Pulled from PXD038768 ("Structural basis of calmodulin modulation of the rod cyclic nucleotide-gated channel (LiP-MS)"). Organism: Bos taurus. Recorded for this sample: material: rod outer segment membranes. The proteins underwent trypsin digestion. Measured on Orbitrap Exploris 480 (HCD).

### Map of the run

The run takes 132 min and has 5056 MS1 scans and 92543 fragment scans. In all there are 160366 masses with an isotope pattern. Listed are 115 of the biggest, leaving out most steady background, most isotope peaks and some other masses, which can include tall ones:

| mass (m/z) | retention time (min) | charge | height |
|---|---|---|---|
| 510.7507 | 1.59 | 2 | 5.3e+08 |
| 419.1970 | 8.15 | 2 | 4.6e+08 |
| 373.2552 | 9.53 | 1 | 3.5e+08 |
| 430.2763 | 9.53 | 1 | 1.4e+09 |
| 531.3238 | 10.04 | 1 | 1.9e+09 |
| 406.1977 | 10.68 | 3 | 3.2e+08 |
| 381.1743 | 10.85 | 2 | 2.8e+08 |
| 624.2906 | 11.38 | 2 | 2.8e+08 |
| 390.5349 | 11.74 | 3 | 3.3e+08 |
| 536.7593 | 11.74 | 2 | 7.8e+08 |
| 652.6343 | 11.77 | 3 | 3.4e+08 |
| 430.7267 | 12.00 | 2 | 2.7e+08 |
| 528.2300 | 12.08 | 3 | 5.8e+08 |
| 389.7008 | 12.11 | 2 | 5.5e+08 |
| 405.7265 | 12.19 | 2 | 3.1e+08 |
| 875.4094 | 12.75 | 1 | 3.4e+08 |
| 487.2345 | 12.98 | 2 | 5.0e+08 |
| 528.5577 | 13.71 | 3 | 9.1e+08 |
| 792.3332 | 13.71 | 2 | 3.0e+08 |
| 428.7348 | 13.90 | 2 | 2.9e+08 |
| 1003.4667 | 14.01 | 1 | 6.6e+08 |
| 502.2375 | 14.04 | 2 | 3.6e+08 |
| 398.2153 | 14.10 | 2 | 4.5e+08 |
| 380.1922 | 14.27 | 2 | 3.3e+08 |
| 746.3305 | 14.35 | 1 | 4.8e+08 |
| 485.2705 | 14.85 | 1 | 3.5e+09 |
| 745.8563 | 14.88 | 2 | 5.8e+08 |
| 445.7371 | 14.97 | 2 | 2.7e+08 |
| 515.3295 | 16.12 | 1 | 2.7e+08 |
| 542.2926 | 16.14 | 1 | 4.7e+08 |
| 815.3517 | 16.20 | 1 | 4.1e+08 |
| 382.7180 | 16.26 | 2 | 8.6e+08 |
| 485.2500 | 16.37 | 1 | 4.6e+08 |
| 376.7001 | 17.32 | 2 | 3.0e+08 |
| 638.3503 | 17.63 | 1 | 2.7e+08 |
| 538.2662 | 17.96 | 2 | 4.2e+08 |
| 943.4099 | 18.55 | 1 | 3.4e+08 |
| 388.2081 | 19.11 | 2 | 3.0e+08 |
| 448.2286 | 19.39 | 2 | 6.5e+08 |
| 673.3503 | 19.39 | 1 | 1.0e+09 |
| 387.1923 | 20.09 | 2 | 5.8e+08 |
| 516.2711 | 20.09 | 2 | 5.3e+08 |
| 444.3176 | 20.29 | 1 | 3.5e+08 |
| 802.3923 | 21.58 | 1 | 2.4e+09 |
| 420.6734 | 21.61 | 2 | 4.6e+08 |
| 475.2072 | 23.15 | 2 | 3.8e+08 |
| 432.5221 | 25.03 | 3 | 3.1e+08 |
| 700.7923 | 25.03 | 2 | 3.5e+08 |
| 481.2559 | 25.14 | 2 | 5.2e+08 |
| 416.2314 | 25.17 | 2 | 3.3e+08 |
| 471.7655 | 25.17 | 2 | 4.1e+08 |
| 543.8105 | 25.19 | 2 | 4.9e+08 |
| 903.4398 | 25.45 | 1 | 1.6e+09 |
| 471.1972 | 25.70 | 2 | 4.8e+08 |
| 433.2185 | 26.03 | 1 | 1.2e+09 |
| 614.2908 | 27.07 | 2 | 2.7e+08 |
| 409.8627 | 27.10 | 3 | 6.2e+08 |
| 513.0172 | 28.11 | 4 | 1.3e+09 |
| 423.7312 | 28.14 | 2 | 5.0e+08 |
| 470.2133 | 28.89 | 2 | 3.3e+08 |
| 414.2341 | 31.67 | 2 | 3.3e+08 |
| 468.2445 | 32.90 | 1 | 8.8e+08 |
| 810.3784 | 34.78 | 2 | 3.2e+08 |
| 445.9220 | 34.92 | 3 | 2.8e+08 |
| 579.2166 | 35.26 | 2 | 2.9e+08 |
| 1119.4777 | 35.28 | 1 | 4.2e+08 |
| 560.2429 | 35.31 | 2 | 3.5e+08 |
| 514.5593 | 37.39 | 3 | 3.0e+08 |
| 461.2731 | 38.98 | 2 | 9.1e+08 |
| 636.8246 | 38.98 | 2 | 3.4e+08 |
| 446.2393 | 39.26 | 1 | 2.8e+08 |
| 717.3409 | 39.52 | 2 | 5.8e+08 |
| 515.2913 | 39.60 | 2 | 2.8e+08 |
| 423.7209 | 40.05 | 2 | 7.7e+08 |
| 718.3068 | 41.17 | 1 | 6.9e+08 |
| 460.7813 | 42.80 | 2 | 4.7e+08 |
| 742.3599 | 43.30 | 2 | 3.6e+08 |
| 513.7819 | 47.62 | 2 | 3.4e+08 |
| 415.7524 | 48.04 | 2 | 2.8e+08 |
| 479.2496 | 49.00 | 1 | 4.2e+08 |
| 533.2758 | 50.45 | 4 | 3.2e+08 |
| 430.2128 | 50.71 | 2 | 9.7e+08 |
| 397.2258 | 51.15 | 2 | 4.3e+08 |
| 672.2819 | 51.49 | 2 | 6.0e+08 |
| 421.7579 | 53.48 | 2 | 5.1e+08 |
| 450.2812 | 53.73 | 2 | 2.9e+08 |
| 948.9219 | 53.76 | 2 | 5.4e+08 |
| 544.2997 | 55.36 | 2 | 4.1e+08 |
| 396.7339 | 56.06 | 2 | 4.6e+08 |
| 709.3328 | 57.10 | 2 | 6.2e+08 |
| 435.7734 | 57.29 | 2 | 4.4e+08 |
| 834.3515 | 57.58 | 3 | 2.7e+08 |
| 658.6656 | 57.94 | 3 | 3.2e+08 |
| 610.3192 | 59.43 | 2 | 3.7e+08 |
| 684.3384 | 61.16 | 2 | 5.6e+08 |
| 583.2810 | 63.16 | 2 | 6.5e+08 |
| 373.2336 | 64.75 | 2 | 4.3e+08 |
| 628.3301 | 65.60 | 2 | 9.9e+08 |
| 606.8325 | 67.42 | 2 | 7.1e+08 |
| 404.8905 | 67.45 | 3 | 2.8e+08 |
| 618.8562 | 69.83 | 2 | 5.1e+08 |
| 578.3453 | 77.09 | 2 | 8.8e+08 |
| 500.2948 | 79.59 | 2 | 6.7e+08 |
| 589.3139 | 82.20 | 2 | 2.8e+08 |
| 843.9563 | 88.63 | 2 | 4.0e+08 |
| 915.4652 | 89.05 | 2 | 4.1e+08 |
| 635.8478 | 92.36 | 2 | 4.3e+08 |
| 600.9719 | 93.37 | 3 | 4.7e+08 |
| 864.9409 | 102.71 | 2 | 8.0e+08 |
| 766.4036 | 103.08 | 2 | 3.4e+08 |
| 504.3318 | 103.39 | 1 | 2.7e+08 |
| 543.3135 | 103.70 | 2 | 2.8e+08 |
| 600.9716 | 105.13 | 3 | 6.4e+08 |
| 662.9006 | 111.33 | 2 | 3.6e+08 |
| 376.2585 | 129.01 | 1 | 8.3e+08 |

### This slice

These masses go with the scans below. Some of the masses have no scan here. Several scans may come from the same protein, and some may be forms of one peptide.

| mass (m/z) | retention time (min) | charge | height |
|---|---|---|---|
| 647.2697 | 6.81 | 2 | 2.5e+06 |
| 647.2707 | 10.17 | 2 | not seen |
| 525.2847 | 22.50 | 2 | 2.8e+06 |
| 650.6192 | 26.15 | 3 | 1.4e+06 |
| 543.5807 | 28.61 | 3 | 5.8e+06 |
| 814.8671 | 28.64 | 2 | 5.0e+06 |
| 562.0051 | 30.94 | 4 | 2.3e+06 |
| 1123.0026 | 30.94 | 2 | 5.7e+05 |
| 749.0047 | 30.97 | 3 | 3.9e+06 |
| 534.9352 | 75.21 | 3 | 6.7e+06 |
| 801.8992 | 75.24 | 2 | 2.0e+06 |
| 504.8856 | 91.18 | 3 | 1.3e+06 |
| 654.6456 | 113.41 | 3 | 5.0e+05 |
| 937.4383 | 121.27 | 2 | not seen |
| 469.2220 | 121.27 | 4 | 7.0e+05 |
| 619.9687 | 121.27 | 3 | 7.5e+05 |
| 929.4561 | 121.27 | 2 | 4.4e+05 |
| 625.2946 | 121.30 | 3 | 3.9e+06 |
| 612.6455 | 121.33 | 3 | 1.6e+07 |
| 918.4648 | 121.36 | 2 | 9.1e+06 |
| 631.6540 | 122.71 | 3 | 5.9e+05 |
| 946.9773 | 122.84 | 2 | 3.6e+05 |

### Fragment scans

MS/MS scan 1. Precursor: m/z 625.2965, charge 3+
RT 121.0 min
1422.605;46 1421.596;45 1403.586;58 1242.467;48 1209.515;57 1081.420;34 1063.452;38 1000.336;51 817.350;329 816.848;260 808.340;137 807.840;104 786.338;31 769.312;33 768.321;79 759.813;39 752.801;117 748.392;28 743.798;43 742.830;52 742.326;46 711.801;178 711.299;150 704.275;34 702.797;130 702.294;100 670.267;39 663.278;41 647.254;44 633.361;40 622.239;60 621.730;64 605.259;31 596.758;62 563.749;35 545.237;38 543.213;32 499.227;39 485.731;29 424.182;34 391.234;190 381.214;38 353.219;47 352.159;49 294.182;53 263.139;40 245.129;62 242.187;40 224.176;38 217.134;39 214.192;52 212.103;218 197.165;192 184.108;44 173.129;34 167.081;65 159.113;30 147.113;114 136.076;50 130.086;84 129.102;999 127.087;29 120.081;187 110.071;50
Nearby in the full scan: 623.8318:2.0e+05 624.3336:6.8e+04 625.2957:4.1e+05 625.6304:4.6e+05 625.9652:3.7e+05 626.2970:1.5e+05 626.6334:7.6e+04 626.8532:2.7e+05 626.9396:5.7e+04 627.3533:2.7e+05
Call: KIPNPDFFEDLEPFK and a potassium ion in place of a proton (+37.956 Da), position not fixed by the fragments (confidence 0.90)
Source protein: Calnexin (CANX, A7Z066)
Peaks accounted for:
m/z 120.081: immonium F
m/z 129.102: y1-H2O
m/z 130.086: y1-NH3
m/z 147.113: y1
m/z 214.192: a2
m/z 224.176: b2-H2O
m/z 242.187: b2
m/z 294.182: y2
m/z 391.234: y3
m/z 424.182: internal PNPD
m/z 563.749: b9²⁺
m/z 596.758: y9-NH3²⁺
m/z 605.259: y9²⁺
m/z 633.361: y5
m/z 702.294: y11-H2O²⁺
m/z 702.797: y11-NH3²⁺
m/z 711.299: y11²⁺
m/z 711.801: y11²⁺ 13C
m/z 742.326: b12²⁺
m/z 742.830: b12²⁺ 13C
m/z 748.392: y6
m/z 759.813: y12-NH3²⁺
m/z 768.321: y12²⁺
m/z 807.840: y13-H2O²⁺
m/z 808.340: y13-NH3²⁺
m/z 816.848: y13²⁺
m/z 817.350: y13²⁺ 13C
m/z 1209.515: y9
m/z 1403.586: y11-H2O
m/z 1421.596: y11
m/z 1422.605: y11 13C

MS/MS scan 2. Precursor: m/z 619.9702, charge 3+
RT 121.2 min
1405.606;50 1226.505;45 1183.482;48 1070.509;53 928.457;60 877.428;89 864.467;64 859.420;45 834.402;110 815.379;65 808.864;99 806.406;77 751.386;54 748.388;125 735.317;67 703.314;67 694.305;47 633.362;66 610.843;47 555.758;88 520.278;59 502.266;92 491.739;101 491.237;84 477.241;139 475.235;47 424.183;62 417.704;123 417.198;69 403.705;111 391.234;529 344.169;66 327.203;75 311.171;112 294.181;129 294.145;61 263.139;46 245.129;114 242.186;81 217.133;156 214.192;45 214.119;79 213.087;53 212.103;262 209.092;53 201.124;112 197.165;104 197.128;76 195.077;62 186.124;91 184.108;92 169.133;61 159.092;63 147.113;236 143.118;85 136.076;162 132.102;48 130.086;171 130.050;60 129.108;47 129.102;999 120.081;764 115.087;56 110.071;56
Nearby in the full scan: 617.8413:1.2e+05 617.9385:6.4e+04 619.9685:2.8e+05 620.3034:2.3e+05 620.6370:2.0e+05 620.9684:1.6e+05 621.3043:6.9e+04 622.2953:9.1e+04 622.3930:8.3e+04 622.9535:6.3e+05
Against scan 1, this peptide measures about 15.98 Da lighter. Shared peaks include that scan's b2, y1, y2, y3, y5 and y6. Shifted by that mass, divided by the ion's charge: that scan's b9²⁺ to 555.758, y11 to 1405.606, y11²⁺ to 703.314, y13²⁺ to 808.864.
Call: KIPNPDFFEDLEPFK with a sodium ion in place of a proton (+21.982 Da) (unlocalised) (confidence 0.90)
Source protein: Calnexin (CANX, A7Z066)
Peaks accounted for:
m/z 120.081: immonium F
m/z 129.102: y1-H2O
m/z 130.086: y1-NH3
m/z 147.113: y1
m/z 184.108: internal PN-CO
m/z 212.103: internal PN
m/z 214.192: a2
m/z 217.133: internal PF-CO
m/z 242.186: b2
m/z 245.129: internal PF
m/z 294.181: y2
m/z 344.169: b6²⁺
m/z 391.234: y3
m/z 417.704: b7²⁺
m/z 424.183: internal FFE
m/z 491.237: b8²⁺
m/z 491.739: b8²⁺ 13C
m/z 502.266: y4-H2O
m/z 520.278: y4
m/z 555.758: b9²⁺
m/z 633.362: y5
m/z 694.305: y11-H2O²⁺
m/z 703.314: y11²⁺
m/z 748.388: y6
m/z 808.864: y13²⁺
m/z 834.402: b7
m/z 859.420: y7-H2O
m/z 877.428: y7
m/z 1405.606: y11

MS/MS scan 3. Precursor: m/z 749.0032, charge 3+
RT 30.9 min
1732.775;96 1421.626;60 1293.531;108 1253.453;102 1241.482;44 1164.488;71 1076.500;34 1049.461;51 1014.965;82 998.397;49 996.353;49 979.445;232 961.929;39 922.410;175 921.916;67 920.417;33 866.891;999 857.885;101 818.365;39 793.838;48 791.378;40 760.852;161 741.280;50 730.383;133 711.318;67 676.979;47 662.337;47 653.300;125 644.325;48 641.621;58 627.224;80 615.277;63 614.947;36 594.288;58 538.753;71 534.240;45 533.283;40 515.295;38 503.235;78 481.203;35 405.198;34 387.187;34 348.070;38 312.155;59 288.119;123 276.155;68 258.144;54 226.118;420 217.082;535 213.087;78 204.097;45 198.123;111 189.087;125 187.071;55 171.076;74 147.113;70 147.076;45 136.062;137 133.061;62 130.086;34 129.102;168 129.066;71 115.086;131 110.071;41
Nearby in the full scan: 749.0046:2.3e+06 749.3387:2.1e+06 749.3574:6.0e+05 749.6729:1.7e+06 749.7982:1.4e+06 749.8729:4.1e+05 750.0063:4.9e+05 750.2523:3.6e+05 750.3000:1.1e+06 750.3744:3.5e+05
Call: TDAPQPDVKEDEEEKEEEK (confidence 0.99)
Source protein: Calnexin (CANX, A7Z066)
Peaks accounted for:
m/z 129.102: y1-H2O
m/z 130.086: y1-NH3
m/z 147.113: y1
m/z 187.071: internal DA
m/z 189.087: a2
m/z 198.123: internal PQ-CO
m/z 213.087: internal PD
m/z 217.082: b2
m/z 226.118: internal PQ
m/z 258.144: y2-H2O
m/z 276.155: y2
m/z 288.119: b3
m/z 312.155: internal PDV
m/z 387.187: y3-H2O
m/z 405.198: y3
m/z 534.240: y4
m/z 644.325: y5-H2O
m/z 653.300: y16³⁺
m/z 662.337: y5
m/z 676.979: y17³⁺
m/z 711.318: y11²⁺
m/z 760.852: y12²⁺
m/z 791.378: y6
m/z 818.365: y13²⁺
m/z 857.885: y14-H2O²⁺
m/z 866.891: y14²⁺
m/z 920.417: y7
m/z 921.916: y15-H2O²⁺
m/z 922.410: y15-NH3²⁺
m/z 979.445: y16²⁺
m/z 1014.965: y17²⁺
m/z 1049.461: y8
m/z 1164.488: y9
m/z 1293.531: y10
m/z 1421.626: y11
m/z 1732.775: y14

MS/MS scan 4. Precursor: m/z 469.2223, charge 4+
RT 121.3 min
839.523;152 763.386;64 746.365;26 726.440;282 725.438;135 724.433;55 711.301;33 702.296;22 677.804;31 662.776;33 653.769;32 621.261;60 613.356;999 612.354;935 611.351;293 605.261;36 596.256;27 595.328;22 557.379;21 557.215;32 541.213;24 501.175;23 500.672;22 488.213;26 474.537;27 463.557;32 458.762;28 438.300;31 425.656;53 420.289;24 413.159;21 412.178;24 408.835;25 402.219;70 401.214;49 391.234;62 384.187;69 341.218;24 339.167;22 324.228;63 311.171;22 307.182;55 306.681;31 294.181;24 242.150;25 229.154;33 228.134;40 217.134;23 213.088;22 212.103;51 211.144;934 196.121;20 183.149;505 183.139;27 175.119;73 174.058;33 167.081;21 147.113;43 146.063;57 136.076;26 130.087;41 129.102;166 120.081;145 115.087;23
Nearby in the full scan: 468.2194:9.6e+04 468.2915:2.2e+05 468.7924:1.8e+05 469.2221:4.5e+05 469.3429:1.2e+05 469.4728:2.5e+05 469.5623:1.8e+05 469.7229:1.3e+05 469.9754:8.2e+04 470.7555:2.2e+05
Call: no reliable match

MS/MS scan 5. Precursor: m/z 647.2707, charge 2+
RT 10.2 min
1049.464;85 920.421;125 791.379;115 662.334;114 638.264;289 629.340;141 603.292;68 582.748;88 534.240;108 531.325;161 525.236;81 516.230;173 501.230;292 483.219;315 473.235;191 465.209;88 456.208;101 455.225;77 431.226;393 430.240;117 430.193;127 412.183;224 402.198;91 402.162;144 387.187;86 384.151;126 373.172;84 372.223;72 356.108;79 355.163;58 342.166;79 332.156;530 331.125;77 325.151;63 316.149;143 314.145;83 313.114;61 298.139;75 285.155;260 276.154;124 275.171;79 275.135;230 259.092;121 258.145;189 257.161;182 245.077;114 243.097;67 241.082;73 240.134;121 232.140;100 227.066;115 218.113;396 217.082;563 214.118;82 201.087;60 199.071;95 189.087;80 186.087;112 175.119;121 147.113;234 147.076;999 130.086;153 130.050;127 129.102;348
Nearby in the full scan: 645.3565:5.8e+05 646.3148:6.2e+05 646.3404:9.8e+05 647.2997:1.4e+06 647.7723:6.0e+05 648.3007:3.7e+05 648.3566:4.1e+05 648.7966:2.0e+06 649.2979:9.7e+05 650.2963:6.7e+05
Relative to scan 3, this peptide measures about 951.46 Da lighter. The peaks in common include scan 3's y1, y2, y4, y5, y6, y7 and y8.
Call: EDEEEKEEEK (confidence 0.99)
Source protein: Calnexin (CANX, A7Z066)
Peaks accounted for:
m/z 129.102: y1-H2O
m/z 130.086: y1-NH3
m/z 147.113: y1
m/z 217.082: a2
m/z 227.066: b2-H2O
m/z 245.077: b2
m/z 258.145: y2-H2O
m/z 276.154: y2
m/z 356.108: b3-H2O
m/z 387.187: y3-H2O
m/z 516.230: y4-H2O
m/z 525.236: y8²⁺
m/z 534.240: y4
m/z 582.748: y9²⁺
m/z 638.264: precursor-H2O²⁺
m/z 662.334: y5
m/z 791.379: y6
m/z 920.421: y7
m/z 1049.464: y8

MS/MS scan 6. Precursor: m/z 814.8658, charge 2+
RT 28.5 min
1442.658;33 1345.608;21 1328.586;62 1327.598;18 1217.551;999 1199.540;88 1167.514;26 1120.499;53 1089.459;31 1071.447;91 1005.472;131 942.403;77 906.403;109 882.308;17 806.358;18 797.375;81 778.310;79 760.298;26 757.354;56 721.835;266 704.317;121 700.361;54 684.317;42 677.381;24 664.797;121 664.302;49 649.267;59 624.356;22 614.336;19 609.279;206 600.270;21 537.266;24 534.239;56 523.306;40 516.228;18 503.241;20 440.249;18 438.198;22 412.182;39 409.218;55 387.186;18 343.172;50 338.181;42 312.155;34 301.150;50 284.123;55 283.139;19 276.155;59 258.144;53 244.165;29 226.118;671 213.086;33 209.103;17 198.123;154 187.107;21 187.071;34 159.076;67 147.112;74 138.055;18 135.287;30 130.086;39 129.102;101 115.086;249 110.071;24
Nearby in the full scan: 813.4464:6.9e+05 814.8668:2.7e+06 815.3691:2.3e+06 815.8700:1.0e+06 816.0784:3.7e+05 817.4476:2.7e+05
Against scan 3, the neutral mass is about 616.27 Da lighter. Shared peaks include scan 3's y1, y2 and y4.
Call: DAPQPDVKEDEEEK (confidence 0.99)
Source protein: Calnexin (CANX, A7Z066)
Peaks accounted for:
m/z 129.102: y1-H2O
m/z 130.086: y1-NH3
m/z 147.112: y1
m/z 159.076: a2
m/z 187.071: b2
m/z 198.123: internal PQ-CO
m/z 213.086: internal PD
m/z 226.118: internal PQ
m/z 258.144: y2-H2O
m/z 276.155: y2
m/z 284.123: b3
m/z 312.155: internal PDV
m/z 387.186: y3-H2O
m/z 412.182: b4
m/z 438.198: internal PQPD
m/z 440.249: internal PDVK
m/z 503.241: y8²⁺
m/z 516.228: y4-H2O
m/z 534.239: y4
m/z 537.266: internal PQPDV
m/z 600.270: y10-H2O²⁺
m/z 609.279: y10²⁺
m/z 649.267: y5
m/z 664.302: y11-H2O²⁺
m/z 664.797: y11-NH3²⁺
m/z 684.317: internal PDVKED
m/z 721.835: y12²⁺
m/z 757.354: y13²⁺
m/z 760.298: y6-H2O
m/z 778.310: y6
m/z 806.358: precursor-NH3²⁺
m/z 906.403: y7
m/z 1005.472: y8
m/z 1120.499: y9
m/z 1199.540: y10-H2O
m/z 1217.551: y10
m/z 1327.598: y11-H2O
m/z 1328.586: y11-NH3
m/z 1345.608: y11
m/z 1442.658: y12

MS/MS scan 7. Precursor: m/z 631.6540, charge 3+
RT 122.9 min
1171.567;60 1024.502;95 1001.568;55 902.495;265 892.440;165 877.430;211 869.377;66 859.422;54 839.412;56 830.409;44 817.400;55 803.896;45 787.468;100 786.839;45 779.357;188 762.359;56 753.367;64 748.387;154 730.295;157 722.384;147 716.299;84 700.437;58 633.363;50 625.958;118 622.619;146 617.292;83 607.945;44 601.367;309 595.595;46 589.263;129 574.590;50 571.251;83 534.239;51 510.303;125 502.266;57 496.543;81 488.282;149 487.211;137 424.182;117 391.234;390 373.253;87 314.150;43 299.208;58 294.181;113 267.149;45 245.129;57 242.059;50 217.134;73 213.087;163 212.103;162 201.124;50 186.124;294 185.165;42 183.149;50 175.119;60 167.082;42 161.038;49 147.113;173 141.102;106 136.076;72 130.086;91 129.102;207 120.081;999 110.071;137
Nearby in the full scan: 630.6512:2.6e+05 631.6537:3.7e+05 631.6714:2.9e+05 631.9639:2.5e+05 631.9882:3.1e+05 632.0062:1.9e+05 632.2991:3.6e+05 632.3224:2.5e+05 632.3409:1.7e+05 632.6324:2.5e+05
Compared with scan 1, the neutral mass is about 19.07 Da heavier. The peaks in common include that scan's y1, y2, y3, y5 and y6.
Call: [Carbamidomethyl]-KIPNPDFFEDLEPFK (confidence 0.80); K[Carbamidomethyl]IPNPDFFEDLEPFK (confidence 0.10)
The doubt is over which residue is modified.
Source protein: Calnexin (CANX, A7Z066)
Peaks accounted for under the best match:
m/z 120.081: immonium F
m/z 129.102: y1-H2O
m/z 130.086: y1-NH3
m/z 141.102: b2-H2O²⁺
m/z 147.113: y1
m/z 186.124: b1
m/z 212.103: internal PN
m/z 213.087: internal PD
m/z 217.134: internal PF-CO
m/z 245.129: internal PF
m/z 294.181: y2
m/z 299.208: b2
m/z 391.234: y3
m/z 424.182: internal PNPD
m/z 502.266: y4-H2O
m/z 510.303: b4
m/z 571.251: internal PNPDF
m/z 633.363: y5
m/z 722.384: b6
m/z 748.387: y6
m/z 859.422: y7-H2O
m/z 877.430: y7
m/z 1024.502: y8
m/z 1171.567: y9

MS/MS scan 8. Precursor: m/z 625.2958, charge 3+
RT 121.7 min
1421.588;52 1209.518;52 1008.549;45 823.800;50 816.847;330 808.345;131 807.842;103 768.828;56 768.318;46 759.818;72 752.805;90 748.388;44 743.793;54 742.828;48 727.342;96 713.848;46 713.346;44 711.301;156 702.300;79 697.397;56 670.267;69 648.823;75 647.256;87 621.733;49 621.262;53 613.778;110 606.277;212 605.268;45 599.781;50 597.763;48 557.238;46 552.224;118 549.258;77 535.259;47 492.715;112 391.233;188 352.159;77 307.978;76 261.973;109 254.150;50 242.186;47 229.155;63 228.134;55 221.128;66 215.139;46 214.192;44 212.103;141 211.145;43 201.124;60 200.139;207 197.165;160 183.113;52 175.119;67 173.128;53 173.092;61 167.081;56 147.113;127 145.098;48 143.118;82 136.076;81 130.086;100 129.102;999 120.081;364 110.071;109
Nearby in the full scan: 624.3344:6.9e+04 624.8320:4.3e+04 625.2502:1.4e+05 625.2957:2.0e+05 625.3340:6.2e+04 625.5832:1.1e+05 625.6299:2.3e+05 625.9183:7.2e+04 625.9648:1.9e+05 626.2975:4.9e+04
The same precursor as scan 1. A modification may sit on another residue here, which would move the fragments between the two sites. Shared peaks include scan 1's y1, y3, y6, y9, y11, y11²⁺, y12²⁺ and y13²⁺.
Call: KIPNPDFFEDLEPFK, carrying a calcium ion in place of two protons (+37.947 Da) at an undetermined site (confidence 0.90)
Source protein: Calnexin (CANX, A7Z066)
Peaks accounted for:
m/z 120.081: immonium F
m/z 129.102: y1-H2O
m/z 130.086: y1-NH3
m/z 147.113: y1
m/z 214.192: a2
m/z 242.186: b2
m/z 391.233: y3
m/z 621.262: b10²⁺
m/z 702.300: y11-H2O²⁺
m/z 711.301: y11²⁺
m/z 748.388: y6
m/z 768.318: y12²⁺
m/z 807.842: y13-H2O²⁺
m/z 808.345: y13-H2O²⁺ 13C
m/z 816.847: y13²⁺
m/z 1209.518: y9
m/z 1421.588: y11

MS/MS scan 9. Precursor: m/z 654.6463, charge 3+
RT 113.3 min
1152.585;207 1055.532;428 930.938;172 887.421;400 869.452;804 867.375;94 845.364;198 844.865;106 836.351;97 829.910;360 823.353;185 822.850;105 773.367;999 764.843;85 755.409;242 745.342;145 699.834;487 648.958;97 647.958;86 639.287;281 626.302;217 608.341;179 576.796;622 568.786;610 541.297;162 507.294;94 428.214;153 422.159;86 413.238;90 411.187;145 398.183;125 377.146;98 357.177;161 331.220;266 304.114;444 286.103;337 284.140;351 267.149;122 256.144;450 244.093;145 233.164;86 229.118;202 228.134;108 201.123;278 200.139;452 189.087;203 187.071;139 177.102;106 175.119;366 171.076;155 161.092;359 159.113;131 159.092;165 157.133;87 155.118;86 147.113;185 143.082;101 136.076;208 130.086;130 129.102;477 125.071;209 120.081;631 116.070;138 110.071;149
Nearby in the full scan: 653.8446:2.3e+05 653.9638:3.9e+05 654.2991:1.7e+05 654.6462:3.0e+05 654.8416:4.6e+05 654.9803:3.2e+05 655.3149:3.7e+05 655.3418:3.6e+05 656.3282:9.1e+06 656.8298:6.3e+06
Call: TSDIFFDNFIVC[Carbamidomethyl]GDRR (confidence 0.99)
Source protein: Calnexin (CANX, A7Z066)
Peaks accounted for:
m/z 120.081: immonium F
m/z 161.092: a2
m/z 171.076: b2-H2O
m/z 175.119: y1
m/z 189.087: b2
m/z 201.123: internal DI-CO
m/z 229.118: internal DI
m/z 286.103: b3-H2O
m/z 304.114: b3
m/z 331.220: y2
m/z 377.146: internal FDN
m/z 568.786: y9²⁺
m/z 626.302: y10²⁺
m/z 699.834: y11²⁺
m/z 745.342: y6-NH3
m/z 773.367: y12²⁺
m/z 829.910: y13²⁺
m/z 887.421: y14²⁺
m/z 930.938: y15²⁺

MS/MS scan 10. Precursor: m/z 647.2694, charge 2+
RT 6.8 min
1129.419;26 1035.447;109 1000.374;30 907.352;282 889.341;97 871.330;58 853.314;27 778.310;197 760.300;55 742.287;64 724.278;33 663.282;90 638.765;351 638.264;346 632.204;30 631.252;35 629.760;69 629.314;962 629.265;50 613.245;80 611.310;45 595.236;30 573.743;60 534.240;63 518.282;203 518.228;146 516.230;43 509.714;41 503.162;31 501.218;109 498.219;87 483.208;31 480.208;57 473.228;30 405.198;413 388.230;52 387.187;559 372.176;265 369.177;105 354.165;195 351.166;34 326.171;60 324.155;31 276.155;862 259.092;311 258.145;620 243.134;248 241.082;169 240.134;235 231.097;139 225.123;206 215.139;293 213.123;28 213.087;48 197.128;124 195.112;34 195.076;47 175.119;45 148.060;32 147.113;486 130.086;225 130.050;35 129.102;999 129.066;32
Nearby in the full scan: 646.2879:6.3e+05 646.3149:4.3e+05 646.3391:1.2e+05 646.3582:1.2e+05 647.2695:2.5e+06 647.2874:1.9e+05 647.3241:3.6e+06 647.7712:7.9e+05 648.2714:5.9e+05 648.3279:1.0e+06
Call: EEDEEKEEEK (confidence 0.75); something else (confidence 0.25)
Peaks accounted for:
m/z 129.102: y1-H2O
m/z 130.086: y1-NH3
m/z 147.113: y1
m/z 231.097: a2
m/z 241.082: b2-H2O
m/z 258.145: y2-H2O
m/z 259.092: b2
m/z 276.155: y2
m/z 387.187: y3-H2O
m/z 405.198: y3
m/z 503.162: b4
m/z 509.714: y8-NH3²⁺
m/z 516.230: y4-H2O
m/z 518.228: y8²⁺
m/z 534.240: y4
m/z 573.743: y9-H2O²⁺
m/z 632.204: b5
m/z 638.264: precursor-H2O²⁺
m/z 638.765: precursor-H2O²⁺ 13C
m/z 742.287: b6-H2O
m/z 760.300: b6
m/z 871.330: b7-H2O
m/z 889.341: b7
m/z 1000.374: b8-H2O
m/z 1035.447: y8
m/z 1129.419: b9-H2O

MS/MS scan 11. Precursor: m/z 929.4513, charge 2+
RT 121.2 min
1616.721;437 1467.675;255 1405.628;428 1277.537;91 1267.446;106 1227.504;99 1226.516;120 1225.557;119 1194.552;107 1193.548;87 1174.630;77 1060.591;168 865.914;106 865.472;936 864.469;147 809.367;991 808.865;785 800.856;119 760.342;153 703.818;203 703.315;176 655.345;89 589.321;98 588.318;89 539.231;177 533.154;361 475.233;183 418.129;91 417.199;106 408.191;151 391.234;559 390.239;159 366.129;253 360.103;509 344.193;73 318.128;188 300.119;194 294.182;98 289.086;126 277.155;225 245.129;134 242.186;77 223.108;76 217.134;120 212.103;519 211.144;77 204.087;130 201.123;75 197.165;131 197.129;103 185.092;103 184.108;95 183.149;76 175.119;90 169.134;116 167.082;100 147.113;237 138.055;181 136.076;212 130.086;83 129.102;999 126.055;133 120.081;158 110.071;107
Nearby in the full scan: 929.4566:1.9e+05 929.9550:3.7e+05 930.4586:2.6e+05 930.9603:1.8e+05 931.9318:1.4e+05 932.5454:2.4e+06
The same neutral mass as scan 2, in a different charge state and at about the same time. Shared peaks include scan 2's b2, y1, y2, y3, y11, y11²⁺ and y13²⁺.
Call: KIPNPDFFEDLEPFK with a sodium ion in place of a proton (+21.982 Da); the site is not settled (confidence 0.90)
Source protein: Calnexin (CANX, A7Z066)
Peaks accounted for:
m/z 120.081: immonium F
m/z 129.102: y1-H2O
m/z 130.086: y1-NH3
m/z 147.113: y1
m/z 242.186: b2
m/z 277.155: y2-NH3
m/z 294.182: y2
m/z 391.234: y3
m/z 703.315: y11²⁺
m/z 703.818: y11²⁺ 13C
m/z 760.342: y12²⁺
m/z 808.865: y13²⁺
m/z 809.367: y13²⁺ 13C
m/z 1225.557: b10
m/z 1405.628: y11
m/z 1467.675: b12
m/z 1616.721: y13

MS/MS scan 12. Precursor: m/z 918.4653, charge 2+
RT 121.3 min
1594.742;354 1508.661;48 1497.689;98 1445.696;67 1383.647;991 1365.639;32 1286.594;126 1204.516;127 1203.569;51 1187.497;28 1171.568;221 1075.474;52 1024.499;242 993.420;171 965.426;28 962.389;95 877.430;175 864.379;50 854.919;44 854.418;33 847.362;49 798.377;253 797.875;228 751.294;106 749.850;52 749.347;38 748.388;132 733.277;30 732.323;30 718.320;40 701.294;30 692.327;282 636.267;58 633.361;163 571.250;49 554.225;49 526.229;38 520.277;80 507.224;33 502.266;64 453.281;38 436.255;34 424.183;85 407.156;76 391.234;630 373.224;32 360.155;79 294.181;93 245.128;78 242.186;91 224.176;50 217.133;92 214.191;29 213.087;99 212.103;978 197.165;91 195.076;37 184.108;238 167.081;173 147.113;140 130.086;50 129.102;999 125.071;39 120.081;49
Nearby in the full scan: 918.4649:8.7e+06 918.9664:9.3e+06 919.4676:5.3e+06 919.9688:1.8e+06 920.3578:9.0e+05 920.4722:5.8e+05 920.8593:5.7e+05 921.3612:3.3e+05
Relative to scan 11, this peptide measures about 21.97 Da lighter. The peaks in common include that scan's b2, y1, y2 and y3. Shifted by that mass, divided by the ion's charge: scan 11's b10 to 1203.569, b12 to 1445.696, y11 to 1383.647, y11²⁺ to 692.327, y12²⁺ to 749.347.
Call: KIPNPDFFEDLEPFK (confidence 0.99)
Source protein: Calnexin (CANX, A7Z066)
Peaks accounted for:
m/z 120.081: immonium F
m/z 129.102: y1-H2O
m/z 130.086: y1-NH3
m/z 147.113: y1
m/z 184.108: internal PN-CO
m/z 212.103: internal PN
m/z 213.087: internal PD
m/z 214.191: a2
m/z 217.133: internal PF-CO
m/z 224.176: b2-H2O
m/z 242.186: b2
m/z 245.128: internal PF
m/z 294.181: y2
m/z 360.155: internal PDF
m/z 373.224: y3-H2O
m/z 391.234: y3
m/z 424.183: internal PNPD
m/z 436.255: b4-NH3
m/z 453.281: b4
m/z 502.266: y4-H2O
m/z 507.224: internal PDFF
m/z 520.277: y4
m/z 571.250: internal PNPDF
m/z 633.361: y5
m/z 636.267: internal PDFFE
m/z 692.327: y11²⁺
m/z 718.320: internal PNPDFF
m/z 748.388: y6
m/z 749.347: y12²⁺
m/z 749.850: y12²⁺ 13C
m/z 751.294: internal PDFFED
m/z 797.875: y13²⁺
m/z 798.377: y13²⁺ 13C
m/z 854.418: y14²⁺
m/z 854.919: y14²⁺ 13C
m/z 877.430: y7
m/z 1024.499: y8
m/z 1171.568: y9
m/z 1203.569: b10
m/z 1286.594: y10
m/z 1365.639: y11-H2O
m/z 1383.647: y11
m/z 1445.696: b12
m/z 1497.689: y12
m/z 1594.742: y13

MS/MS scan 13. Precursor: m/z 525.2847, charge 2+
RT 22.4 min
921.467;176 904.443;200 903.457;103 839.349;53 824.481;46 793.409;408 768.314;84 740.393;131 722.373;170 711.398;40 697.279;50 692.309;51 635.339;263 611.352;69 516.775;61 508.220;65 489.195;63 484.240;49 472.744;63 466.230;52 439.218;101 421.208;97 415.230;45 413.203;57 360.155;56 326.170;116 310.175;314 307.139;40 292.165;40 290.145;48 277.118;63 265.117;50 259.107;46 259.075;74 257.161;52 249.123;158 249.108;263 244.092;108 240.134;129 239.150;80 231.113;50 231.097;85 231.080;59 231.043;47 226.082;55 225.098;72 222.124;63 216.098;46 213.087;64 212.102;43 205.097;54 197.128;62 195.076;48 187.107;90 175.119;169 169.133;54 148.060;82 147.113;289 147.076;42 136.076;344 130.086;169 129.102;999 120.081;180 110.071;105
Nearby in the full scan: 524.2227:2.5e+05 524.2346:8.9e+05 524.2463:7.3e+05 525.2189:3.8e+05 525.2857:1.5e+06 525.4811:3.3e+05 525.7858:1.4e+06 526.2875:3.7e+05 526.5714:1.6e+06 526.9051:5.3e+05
Call: KQASPVEYK (confidence 0.99)
Source protein: Calnexin (CANX, A7Z066)
Peaks accounted for:
m/z 129.102: y1-H2O
m/z 130.086: y1-NH3
m/z 136.076: immonium Y
m/z 147.113: y1
m/z 169.133: internal PV-CO
m/z 197.128: internal PV
m/z 239.150: b2-H2O
m/z 240.134: b2-NH3
m/z 257.161: b2
m/z 292.165: y2-H2O
m/z 310.175: y2
m/z 326.170: internal PVE
m/z 413.203: internal SPVE
m/z 415.230: b4
m/z 421.208: y3-H2O
m/z 439.218: y3
m/z 516.775: precursor-NH3²⁺
m/z 611.352: b6
m/z 635.339: y5
m/z 722.373: y6
m/z 740.393: b7
m/z 793.409: y7
m/z 903.457: b8
m/z 904.443: y8-NH3
m/z 921.467: y8

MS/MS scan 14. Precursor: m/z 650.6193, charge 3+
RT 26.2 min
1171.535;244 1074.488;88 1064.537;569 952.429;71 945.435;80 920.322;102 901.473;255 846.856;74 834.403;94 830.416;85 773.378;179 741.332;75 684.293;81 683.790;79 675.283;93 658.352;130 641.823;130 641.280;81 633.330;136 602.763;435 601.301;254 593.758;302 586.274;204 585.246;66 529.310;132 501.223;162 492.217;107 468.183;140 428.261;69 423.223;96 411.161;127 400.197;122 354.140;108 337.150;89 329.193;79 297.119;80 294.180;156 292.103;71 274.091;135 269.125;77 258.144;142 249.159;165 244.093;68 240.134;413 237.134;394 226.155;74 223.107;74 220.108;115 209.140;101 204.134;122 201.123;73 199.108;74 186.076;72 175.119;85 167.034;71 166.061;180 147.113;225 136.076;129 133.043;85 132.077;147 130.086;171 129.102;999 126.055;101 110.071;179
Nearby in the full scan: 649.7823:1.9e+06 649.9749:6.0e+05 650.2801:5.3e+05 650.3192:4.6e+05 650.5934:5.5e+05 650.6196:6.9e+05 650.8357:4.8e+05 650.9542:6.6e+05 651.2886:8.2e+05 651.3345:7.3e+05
Call: no peptide assigned

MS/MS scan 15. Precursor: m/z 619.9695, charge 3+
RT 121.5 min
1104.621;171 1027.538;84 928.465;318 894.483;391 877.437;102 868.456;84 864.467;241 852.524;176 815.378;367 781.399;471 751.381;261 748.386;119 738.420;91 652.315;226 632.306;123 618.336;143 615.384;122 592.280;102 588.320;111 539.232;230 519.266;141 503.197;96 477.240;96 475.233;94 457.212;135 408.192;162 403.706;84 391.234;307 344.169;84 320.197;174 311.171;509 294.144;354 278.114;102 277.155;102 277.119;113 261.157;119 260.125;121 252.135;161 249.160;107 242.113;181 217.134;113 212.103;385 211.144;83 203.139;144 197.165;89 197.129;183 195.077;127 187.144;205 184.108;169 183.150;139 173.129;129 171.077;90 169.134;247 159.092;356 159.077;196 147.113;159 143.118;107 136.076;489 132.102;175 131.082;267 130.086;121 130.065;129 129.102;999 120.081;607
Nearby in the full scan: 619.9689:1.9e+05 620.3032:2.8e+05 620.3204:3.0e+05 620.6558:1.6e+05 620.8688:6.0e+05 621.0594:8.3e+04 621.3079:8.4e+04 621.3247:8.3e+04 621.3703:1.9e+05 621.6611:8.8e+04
Call: KIPNPDFFEDLEPFK and a sodium ion in place of a proton (+21.982 Da), position not fixed by the fragments (confidence 0.40); something else (confidence 0.60)
Source protein: Calnexin (CANX, A7Z066), if the peptide is right
Peaks accounted for:
m/z 120.081: immonium F
m/z 129.102: y1-H2O
m/z 130.086: y1-NH3
m/z 147.113: y1
m/z 277.155: y2-NH3
m/z 391.234: y3
m/z 748.386: y6
m/z 877.437: y7

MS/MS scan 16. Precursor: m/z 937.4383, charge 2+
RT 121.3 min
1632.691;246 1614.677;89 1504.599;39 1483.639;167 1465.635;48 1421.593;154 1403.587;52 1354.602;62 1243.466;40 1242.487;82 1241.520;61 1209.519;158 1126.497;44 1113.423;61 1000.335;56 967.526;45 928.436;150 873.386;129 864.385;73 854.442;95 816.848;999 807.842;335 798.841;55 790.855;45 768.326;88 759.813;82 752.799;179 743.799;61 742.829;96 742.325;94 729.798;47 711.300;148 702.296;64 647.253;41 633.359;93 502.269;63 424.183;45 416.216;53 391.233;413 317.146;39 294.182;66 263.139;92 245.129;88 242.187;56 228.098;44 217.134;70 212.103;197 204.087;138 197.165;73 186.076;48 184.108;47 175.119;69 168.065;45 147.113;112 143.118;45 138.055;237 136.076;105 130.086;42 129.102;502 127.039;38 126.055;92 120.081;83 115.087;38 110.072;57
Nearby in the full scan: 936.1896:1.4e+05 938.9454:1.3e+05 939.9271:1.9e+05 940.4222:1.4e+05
The same neutral mass as scan 8, at another charge and at about the same time. Shared peaks include that scan's b2, y1, y3, y9, y11, y11²⁺, y12²⁺ and y13²⁺.
Call: KIPNPDFFEDLEPFK, carrying a calcium ion in place of two protons (+37.947 Da) at an undetermined site (confidence 0.90)
Source protein: Calnexin (CANX, A7Z066)
Peaks accounted for:
m/z 120.081: immonium F
m/z 129.102: y1-H2O
m/z 130.086: y1-NH3
m/z 147.113: y1
m/z 184.108: internal PN-CO
m/z 212.103: internal PN
m/z 217.134: internal PF-CO
m/z 242.187: b2
m/z 245.129: internal PF
m/z 294.182: y2
m/z 391.233: y3
m/z 424.183: internal PNPD
m/z 502.269: y4-H2O
m/z 633.359: y5
m/z 702.296: y11-H2O²⁺
m/z 711.300: y11²⁺
m/z 742.325: b12²⁺
m/z 742.829: b12²⁺ 13C
m/z 759.813: y12-NH3²⁺
m/z 768.326: y12²⁺
m/z 790.855: b13²⁺
m/z 807.842: y13-H2O²⁺
m/z 816.848: y13²⁺
m/z 864.385: b14²⁺
m/z 873.386: y14²⁺
m/z 928.436: precursor-H2O²⁺
m/z 1126.497: b9
m/z 1209.519: y9
m/z 1241.520: b10
m/z 1354.602: b11
m/z 1403.587: y11-H2O
m/z 1421.593: y11
m/z 1465.635: b12-H2O
m/z 1483.639: b12
m/z 1614.677: y13-H2O
m/z 1632.691: y13

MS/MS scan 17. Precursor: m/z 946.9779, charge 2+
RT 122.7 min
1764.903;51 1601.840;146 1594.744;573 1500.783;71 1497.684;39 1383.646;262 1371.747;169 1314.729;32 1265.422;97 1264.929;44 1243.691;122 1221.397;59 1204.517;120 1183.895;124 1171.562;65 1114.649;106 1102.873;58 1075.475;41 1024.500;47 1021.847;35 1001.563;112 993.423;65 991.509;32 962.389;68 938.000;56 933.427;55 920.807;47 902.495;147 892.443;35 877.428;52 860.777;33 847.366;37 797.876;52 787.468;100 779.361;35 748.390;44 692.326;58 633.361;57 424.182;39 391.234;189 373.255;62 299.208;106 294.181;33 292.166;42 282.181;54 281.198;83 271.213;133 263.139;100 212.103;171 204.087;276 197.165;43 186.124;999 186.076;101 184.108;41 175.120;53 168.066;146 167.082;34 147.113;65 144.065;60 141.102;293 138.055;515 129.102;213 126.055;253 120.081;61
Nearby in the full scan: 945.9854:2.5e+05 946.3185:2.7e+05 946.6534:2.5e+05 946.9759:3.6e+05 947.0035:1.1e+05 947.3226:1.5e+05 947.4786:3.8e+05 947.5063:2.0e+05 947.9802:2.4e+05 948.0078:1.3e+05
Relative to scan 12, the neutral mass is about 57.03 Da heavier. Shared peaks include that scan's y7, y8, y9, y11, y11²⁺, y12, y13 and y13²⁺. Shifted by that mass: scan 12's b2 to 299.208.
Call: [Carbamidomethyl]-KIPNPDFFEDLEPFK (confidence 0.80); K[Carbamidomethyl]IPNPDFFEDLEPFK (confidence 0.05)
The doubt is over which residue is modified.
Source protein: Calnexin (CANX, A7Z066)
Peaks accounted for under the best match:
m/z 120.081: immonium F
m/z 129.102: y1-H2O
m/z 147.113: y1
m/z 186.124: b1
m/z 271.213: a2
m/z 281.198: b2-H2O
m/z 282.181: b2-NH3
m/z 294.181: y2
m/z 299.208: b2
m/z 391.234: y3
m/z 424.182: internal PNPD
m/z 633.361: y5
m/z 692.326: y11²⁺
m/z 748.390: y6
m/z 797.876: y13²⁺
m/z 877.428: y7
m/z 1024.500: y8
m/z 1171.562: y9
m/z 1383.646: y11
m/z 1497.684: y12
m/z 1594.744: y13

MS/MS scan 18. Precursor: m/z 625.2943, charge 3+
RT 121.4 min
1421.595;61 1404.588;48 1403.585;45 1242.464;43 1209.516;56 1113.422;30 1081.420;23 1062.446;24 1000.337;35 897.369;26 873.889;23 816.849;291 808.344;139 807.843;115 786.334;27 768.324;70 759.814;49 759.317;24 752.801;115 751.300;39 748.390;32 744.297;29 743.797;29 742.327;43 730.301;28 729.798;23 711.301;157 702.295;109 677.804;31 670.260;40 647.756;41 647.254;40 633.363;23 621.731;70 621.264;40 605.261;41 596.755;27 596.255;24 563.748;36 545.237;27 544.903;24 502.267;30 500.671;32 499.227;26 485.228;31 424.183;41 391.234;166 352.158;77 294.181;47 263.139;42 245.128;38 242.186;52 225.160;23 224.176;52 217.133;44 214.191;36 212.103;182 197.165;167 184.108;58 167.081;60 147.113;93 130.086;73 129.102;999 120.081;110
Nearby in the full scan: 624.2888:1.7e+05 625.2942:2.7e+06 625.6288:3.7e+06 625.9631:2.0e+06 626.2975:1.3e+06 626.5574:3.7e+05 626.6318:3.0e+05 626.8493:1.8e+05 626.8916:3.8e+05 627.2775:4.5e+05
Call: no peptide assigned

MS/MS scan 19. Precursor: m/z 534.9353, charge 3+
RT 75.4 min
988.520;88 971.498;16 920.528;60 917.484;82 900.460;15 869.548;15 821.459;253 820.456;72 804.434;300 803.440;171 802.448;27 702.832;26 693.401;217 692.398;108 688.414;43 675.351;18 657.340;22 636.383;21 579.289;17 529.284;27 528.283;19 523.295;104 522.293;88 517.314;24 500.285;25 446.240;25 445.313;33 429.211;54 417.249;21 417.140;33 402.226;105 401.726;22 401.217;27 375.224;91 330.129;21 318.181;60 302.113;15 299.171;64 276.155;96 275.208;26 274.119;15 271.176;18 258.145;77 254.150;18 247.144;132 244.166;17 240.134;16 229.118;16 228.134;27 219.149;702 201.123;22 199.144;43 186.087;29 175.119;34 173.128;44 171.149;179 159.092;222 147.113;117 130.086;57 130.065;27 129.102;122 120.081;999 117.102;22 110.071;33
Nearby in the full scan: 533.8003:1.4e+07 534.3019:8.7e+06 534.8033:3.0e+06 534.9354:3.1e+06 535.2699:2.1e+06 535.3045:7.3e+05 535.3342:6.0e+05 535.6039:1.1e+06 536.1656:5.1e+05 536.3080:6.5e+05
Call: VVDDWANDGWGLKK (confidence 0.99)
Source protein: Calnexin (CANX, A7Z066)
Peaks accounted for:
m/z 129.102: y1-H2O
m/z 130.086: y1-NH3
m/z 147.113: y1
m/z 159.092: immonium W
m/z 171.149: a2
m/z 199.144: b2
m/z 275.208: y2
m/z 330.129: internal VDD
m/z 402.226: y7²⁺
m/z 417.140: internal DDW
m/z 445.313: y4
m/z 579.289: y10-NH3²⁺
m/z 688.414: y6
m/z 702.832: y12²⁺
m/z 803.440: y7
m/z 900.460: y8-NH3
m/z 917.484: y8
m/z 971.498: y9-NH3
m/z 988.520: y9

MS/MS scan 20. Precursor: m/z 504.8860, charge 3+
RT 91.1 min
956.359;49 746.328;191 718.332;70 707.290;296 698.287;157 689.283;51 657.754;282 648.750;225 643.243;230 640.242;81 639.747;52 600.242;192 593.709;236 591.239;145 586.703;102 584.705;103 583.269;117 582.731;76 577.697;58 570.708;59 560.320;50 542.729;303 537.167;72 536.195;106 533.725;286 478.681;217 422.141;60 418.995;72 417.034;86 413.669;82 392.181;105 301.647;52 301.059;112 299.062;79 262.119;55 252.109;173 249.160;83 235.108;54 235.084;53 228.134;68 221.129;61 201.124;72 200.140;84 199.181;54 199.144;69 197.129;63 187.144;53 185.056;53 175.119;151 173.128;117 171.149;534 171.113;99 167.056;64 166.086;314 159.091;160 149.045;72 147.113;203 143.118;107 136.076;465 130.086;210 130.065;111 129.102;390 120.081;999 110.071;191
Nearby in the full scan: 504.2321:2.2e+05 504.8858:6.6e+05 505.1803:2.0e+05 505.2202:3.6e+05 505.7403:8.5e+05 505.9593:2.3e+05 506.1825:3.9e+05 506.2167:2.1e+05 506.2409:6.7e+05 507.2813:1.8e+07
Compared with scan 19, this peptide measures about 90.15 Da lighter. Recurring here: scan 19's b2 and y1. Shifted by that mass, divided by the ion's charge: that scan's y12²⁺ to 657.754 (y11²⁺ here).
Call: VVDDWANDGWGLK, carrying a calcium ion in place of two protons (+37.947 Da) at an undetermined site (confidence 0.90)
Source protein: Calnexin (CANX, A7Z066)
Peaks accounted for:
m/z 129.102: y1-H2O
m/z 130.086: y1-NH3
m/z 147.113: y1
m/z 159.091: immonium W
m/z 171.149: a2
m/z 199.144: b2
m/z 533.725: y9-H2O²⁺
m/z 542.729: y9²⁺
m/z 560.320: y5
m/z 591.239: y10-H2O²⁺
m/z 600.242: y10²⁺
m/z 648.750: y11-H2O²⁺
m/z 657.754: y11²⁺
m/z 698.287: y12-H2O²⁺
m/z 707.290: y12²⁺

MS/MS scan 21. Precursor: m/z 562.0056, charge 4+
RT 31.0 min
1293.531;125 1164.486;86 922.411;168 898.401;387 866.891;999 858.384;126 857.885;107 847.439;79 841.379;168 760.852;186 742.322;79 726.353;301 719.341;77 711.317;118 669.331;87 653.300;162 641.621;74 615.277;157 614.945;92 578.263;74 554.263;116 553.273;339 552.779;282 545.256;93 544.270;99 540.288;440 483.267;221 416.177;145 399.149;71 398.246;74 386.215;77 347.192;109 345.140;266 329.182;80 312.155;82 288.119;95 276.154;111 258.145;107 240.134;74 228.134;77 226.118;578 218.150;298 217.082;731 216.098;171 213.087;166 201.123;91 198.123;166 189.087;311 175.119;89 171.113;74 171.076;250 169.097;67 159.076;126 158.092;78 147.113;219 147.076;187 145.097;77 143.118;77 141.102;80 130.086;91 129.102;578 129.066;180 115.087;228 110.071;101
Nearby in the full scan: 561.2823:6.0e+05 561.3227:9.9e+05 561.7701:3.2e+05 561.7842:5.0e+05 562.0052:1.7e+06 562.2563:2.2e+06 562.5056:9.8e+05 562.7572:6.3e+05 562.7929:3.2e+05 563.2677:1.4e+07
The same neutral mass as scan 3, at another charge and at about the same time. Shared peaks include scan 3's y1, y2, y9, y10, y11²⁺, y12²⁺, y14²⁺ and y16³⁺.
Call: TDAPQPDVKEDEEEKEEEK (confidence 0.98)
Source protein: Calnexin (CANX, A7Z066)
Peaks accounted for:
m/z 129.102: y1-H2O
m/z 130.086: y1-NH3
m/z 147.113: y1
m/z 189.087: a2
m/z 217.082: b2
m/z 258.145: y2-H2O
m/z 276.154: y2
m/z 288.119: b3
m/z 312.155: internal PDV
m/z 578.263: y14³⁺
m/z 653.300: y16³⁺
m/z 711.317: y11²⁺
m/z 760.852: y12²⁺
m/z 857.885: y14-H2O²⁺
m/z 858.384: y14-NH3²⁺
m/z 866.891: y14²⁺
m/z 922.411: y15-NH3²⁺
m/z 1164.486: y9
m/z 1293.531: y10

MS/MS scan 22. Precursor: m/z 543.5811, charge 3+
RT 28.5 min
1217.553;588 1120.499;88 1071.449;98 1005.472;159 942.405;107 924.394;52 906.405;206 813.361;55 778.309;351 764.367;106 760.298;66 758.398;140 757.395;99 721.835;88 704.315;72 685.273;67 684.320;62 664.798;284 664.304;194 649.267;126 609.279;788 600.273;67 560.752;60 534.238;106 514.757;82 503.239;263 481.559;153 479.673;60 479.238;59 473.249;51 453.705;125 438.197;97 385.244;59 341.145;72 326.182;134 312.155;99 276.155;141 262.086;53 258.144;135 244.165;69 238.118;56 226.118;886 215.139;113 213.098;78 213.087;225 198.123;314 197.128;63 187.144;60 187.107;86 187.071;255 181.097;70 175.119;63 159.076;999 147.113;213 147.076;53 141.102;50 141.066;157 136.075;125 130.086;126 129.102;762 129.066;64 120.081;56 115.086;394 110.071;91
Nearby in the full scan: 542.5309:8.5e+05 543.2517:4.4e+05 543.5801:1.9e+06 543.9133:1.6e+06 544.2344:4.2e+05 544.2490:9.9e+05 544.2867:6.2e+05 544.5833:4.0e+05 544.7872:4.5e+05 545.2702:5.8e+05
Same neutral mass as scan 6, in a different charge state and at about the same time. Recurring here: that scan's y6, y7, y8, y8²⁺, y9, y10, y10²⁺ and y12²⁺.
Call: DAPQPDVKEDEEEK (confidence 0.99)
Source protein: Calnexin (CANX, A7Z066)
Peaks accounted for:
m/z 129.102: y1-H2O
m/z 130.086: y1-NH3
m/z 147.113: y1
m/z 159.076: a2
m/z 187.071: b2
m/z 198.123: internal PQ-CO
m/z 213.087: internal PD
m/z 226.118: internal PQ
m/z 258.144: y2-H2O
m/z 276.155: y2
m/z 312.155: internal PDV
m/z 341.145: internal QPD
m/z 438.197: internal PQPD
m/z 453.705: y7²⁺
m/z 481.559: y12³⁺
m/z 503.239: y8²⁺
m/z 534.238: y4
m/z 560.752: y9²⁺
m/z 600.273: y10-H2O²⁺
m/z 609.279: y10²⁺
m/z 649.267: y5
m/z 664.304: y11-H2O²⁺
m/z 664.798: y11-NH3²⁺
m/z 684.320: internal PDVKED
m/z 721.835: y12²⁺
m/z 760.298: y6-H2O
m/z 778.309: y6
m/z 906.405: y7
m/z 1005.472: y8
m/z 1120.499: y9
m/z 1217.553: y10

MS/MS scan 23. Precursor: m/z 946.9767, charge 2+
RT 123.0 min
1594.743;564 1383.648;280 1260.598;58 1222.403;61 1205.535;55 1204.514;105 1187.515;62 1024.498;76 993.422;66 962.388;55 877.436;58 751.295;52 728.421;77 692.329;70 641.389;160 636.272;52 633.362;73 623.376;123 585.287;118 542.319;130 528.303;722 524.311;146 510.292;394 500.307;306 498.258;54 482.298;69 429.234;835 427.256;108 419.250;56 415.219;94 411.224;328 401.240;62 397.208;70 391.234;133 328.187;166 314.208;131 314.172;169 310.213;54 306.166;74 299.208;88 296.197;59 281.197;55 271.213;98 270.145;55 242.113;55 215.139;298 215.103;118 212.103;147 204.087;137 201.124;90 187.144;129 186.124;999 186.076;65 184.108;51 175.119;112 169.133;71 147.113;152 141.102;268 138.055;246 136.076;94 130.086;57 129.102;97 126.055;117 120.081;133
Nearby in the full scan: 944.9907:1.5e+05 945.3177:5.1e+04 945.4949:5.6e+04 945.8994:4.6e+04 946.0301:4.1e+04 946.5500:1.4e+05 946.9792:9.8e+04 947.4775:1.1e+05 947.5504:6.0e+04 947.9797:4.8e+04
Compared with scan 12, the neutral mass is about 57.02 Da heavier. Shared peaks include that scan's y1, y3, y5, y7, y8, y11, y11²⁺ and y13. Moved by the same mass: that scan's b2 to 299.208, b10 to 1260.598.
Call: [Carbamidomethyl]-KIPNPDFFEDLEPFK (confidence 0.55); K[Carbamidomethyl]IPNPDFFEDLEPFK (confidence 0.35)
The doubt is over which residue is modified.
Source protein: Calnexin (CANX, A7Z066)
Peaks accounted for under the best match:
m/z 120.081: immonium F
m/z 129.102: y1-H2O
m/z 130.086: y1-NH3
m/z 147.113: y1
m/z 186.124: b1
m/z 271.213: a2
m/z 281.197: b2-H2O
m/z 299.208: b2
m/z 391.234: y3
m/z 633.362: y5
m/z 692.329: y11²⁺
m/z 751.295: internal PDFFED
m/z 877.436: y7
m/z 1024.498: y8
m/z 1260.598: b10
m/z 1383.648: y11
m/z 1594.743: y13

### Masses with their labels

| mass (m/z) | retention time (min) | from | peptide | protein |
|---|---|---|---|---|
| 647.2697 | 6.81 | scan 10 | EEDEEKEEEK (uncertain) | - |
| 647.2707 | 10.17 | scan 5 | EDEEEKEEEK | CANX |
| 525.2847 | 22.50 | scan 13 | KQASPVEYK | CANX |
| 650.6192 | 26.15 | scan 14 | unlabelled | - |
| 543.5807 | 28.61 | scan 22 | DAPQPDVKEDEEEK | CANX |
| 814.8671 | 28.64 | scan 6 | DAPQPDVKEDEEEK | CANX |
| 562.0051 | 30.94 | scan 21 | TDAPQPDVKEDEEEKEEEK | CANX |
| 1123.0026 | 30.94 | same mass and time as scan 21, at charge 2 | TDAPQPDVKEDEEEKEEEK | CANX |
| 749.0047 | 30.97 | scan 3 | TDAPQPDVKEDEEEKEEEK | CANX |
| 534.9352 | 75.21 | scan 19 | VVDDWANDGWGLKK | CANX |
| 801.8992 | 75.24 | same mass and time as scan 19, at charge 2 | VVDDWANDGWGLKK | CANX |
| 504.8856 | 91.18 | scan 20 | VVDDWANDGWGLK + a calcium ion in place of two protons (+37.947 Da) (site open) | CANX |
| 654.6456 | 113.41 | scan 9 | TSDIFFDNFIVC[Carbamidomethyl]GDRR | CANX |
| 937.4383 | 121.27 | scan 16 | KIPNPDFFEDLEPFK and a calcium ion in place of two protons (+37.947 Da), position not fixed by the fragments | CANX |
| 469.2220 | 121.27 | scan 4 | unlabelled | - |
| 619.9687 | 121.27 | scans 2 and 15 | KIPNPDFFEDLEPFK, carrying a sodium ion in place of a proton (+21.982 Da) at an undetermined site | CANX |
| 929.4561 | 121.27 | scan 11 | KIPNPDFFEDLEPFK with a sodium ion in place of a proton (+21.982 Da); the site is not settled | CANX |
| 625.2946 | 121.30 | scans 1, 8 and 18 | KIPNPDFFEDLEPFK with a potassium ion in place of a proton (+37.956 Da); the site is not settled | CANX |
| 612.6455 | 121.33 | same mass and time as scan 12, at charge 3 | KIPNPDFFEDLEPFK | CANX |
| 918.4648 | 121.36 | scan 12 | KIPNPDFFEDLEPFK | CANX |
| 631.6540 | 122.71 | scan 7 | [Carbamidomethyl]-KIPNPDFFEDLEPFK (site uncertain) | CANX |
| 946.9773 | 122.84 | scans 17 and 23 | [Carbamidomethyl]-KIPNPDFFEDLEPFK (site uncertain) | CANX |

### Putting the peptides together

- Scans 1, 2, 3, 5, 6, 7, 8, 9, 11, 12, 13, 16, 17, 19, 20, 21, 22 and 23: 8 peptides of Calnexin (CANX, A7Z066). These scans cover residues 402-416, 431-460, 508-516 and 518-536 of its 593 residues. Scan 15 may belong here too.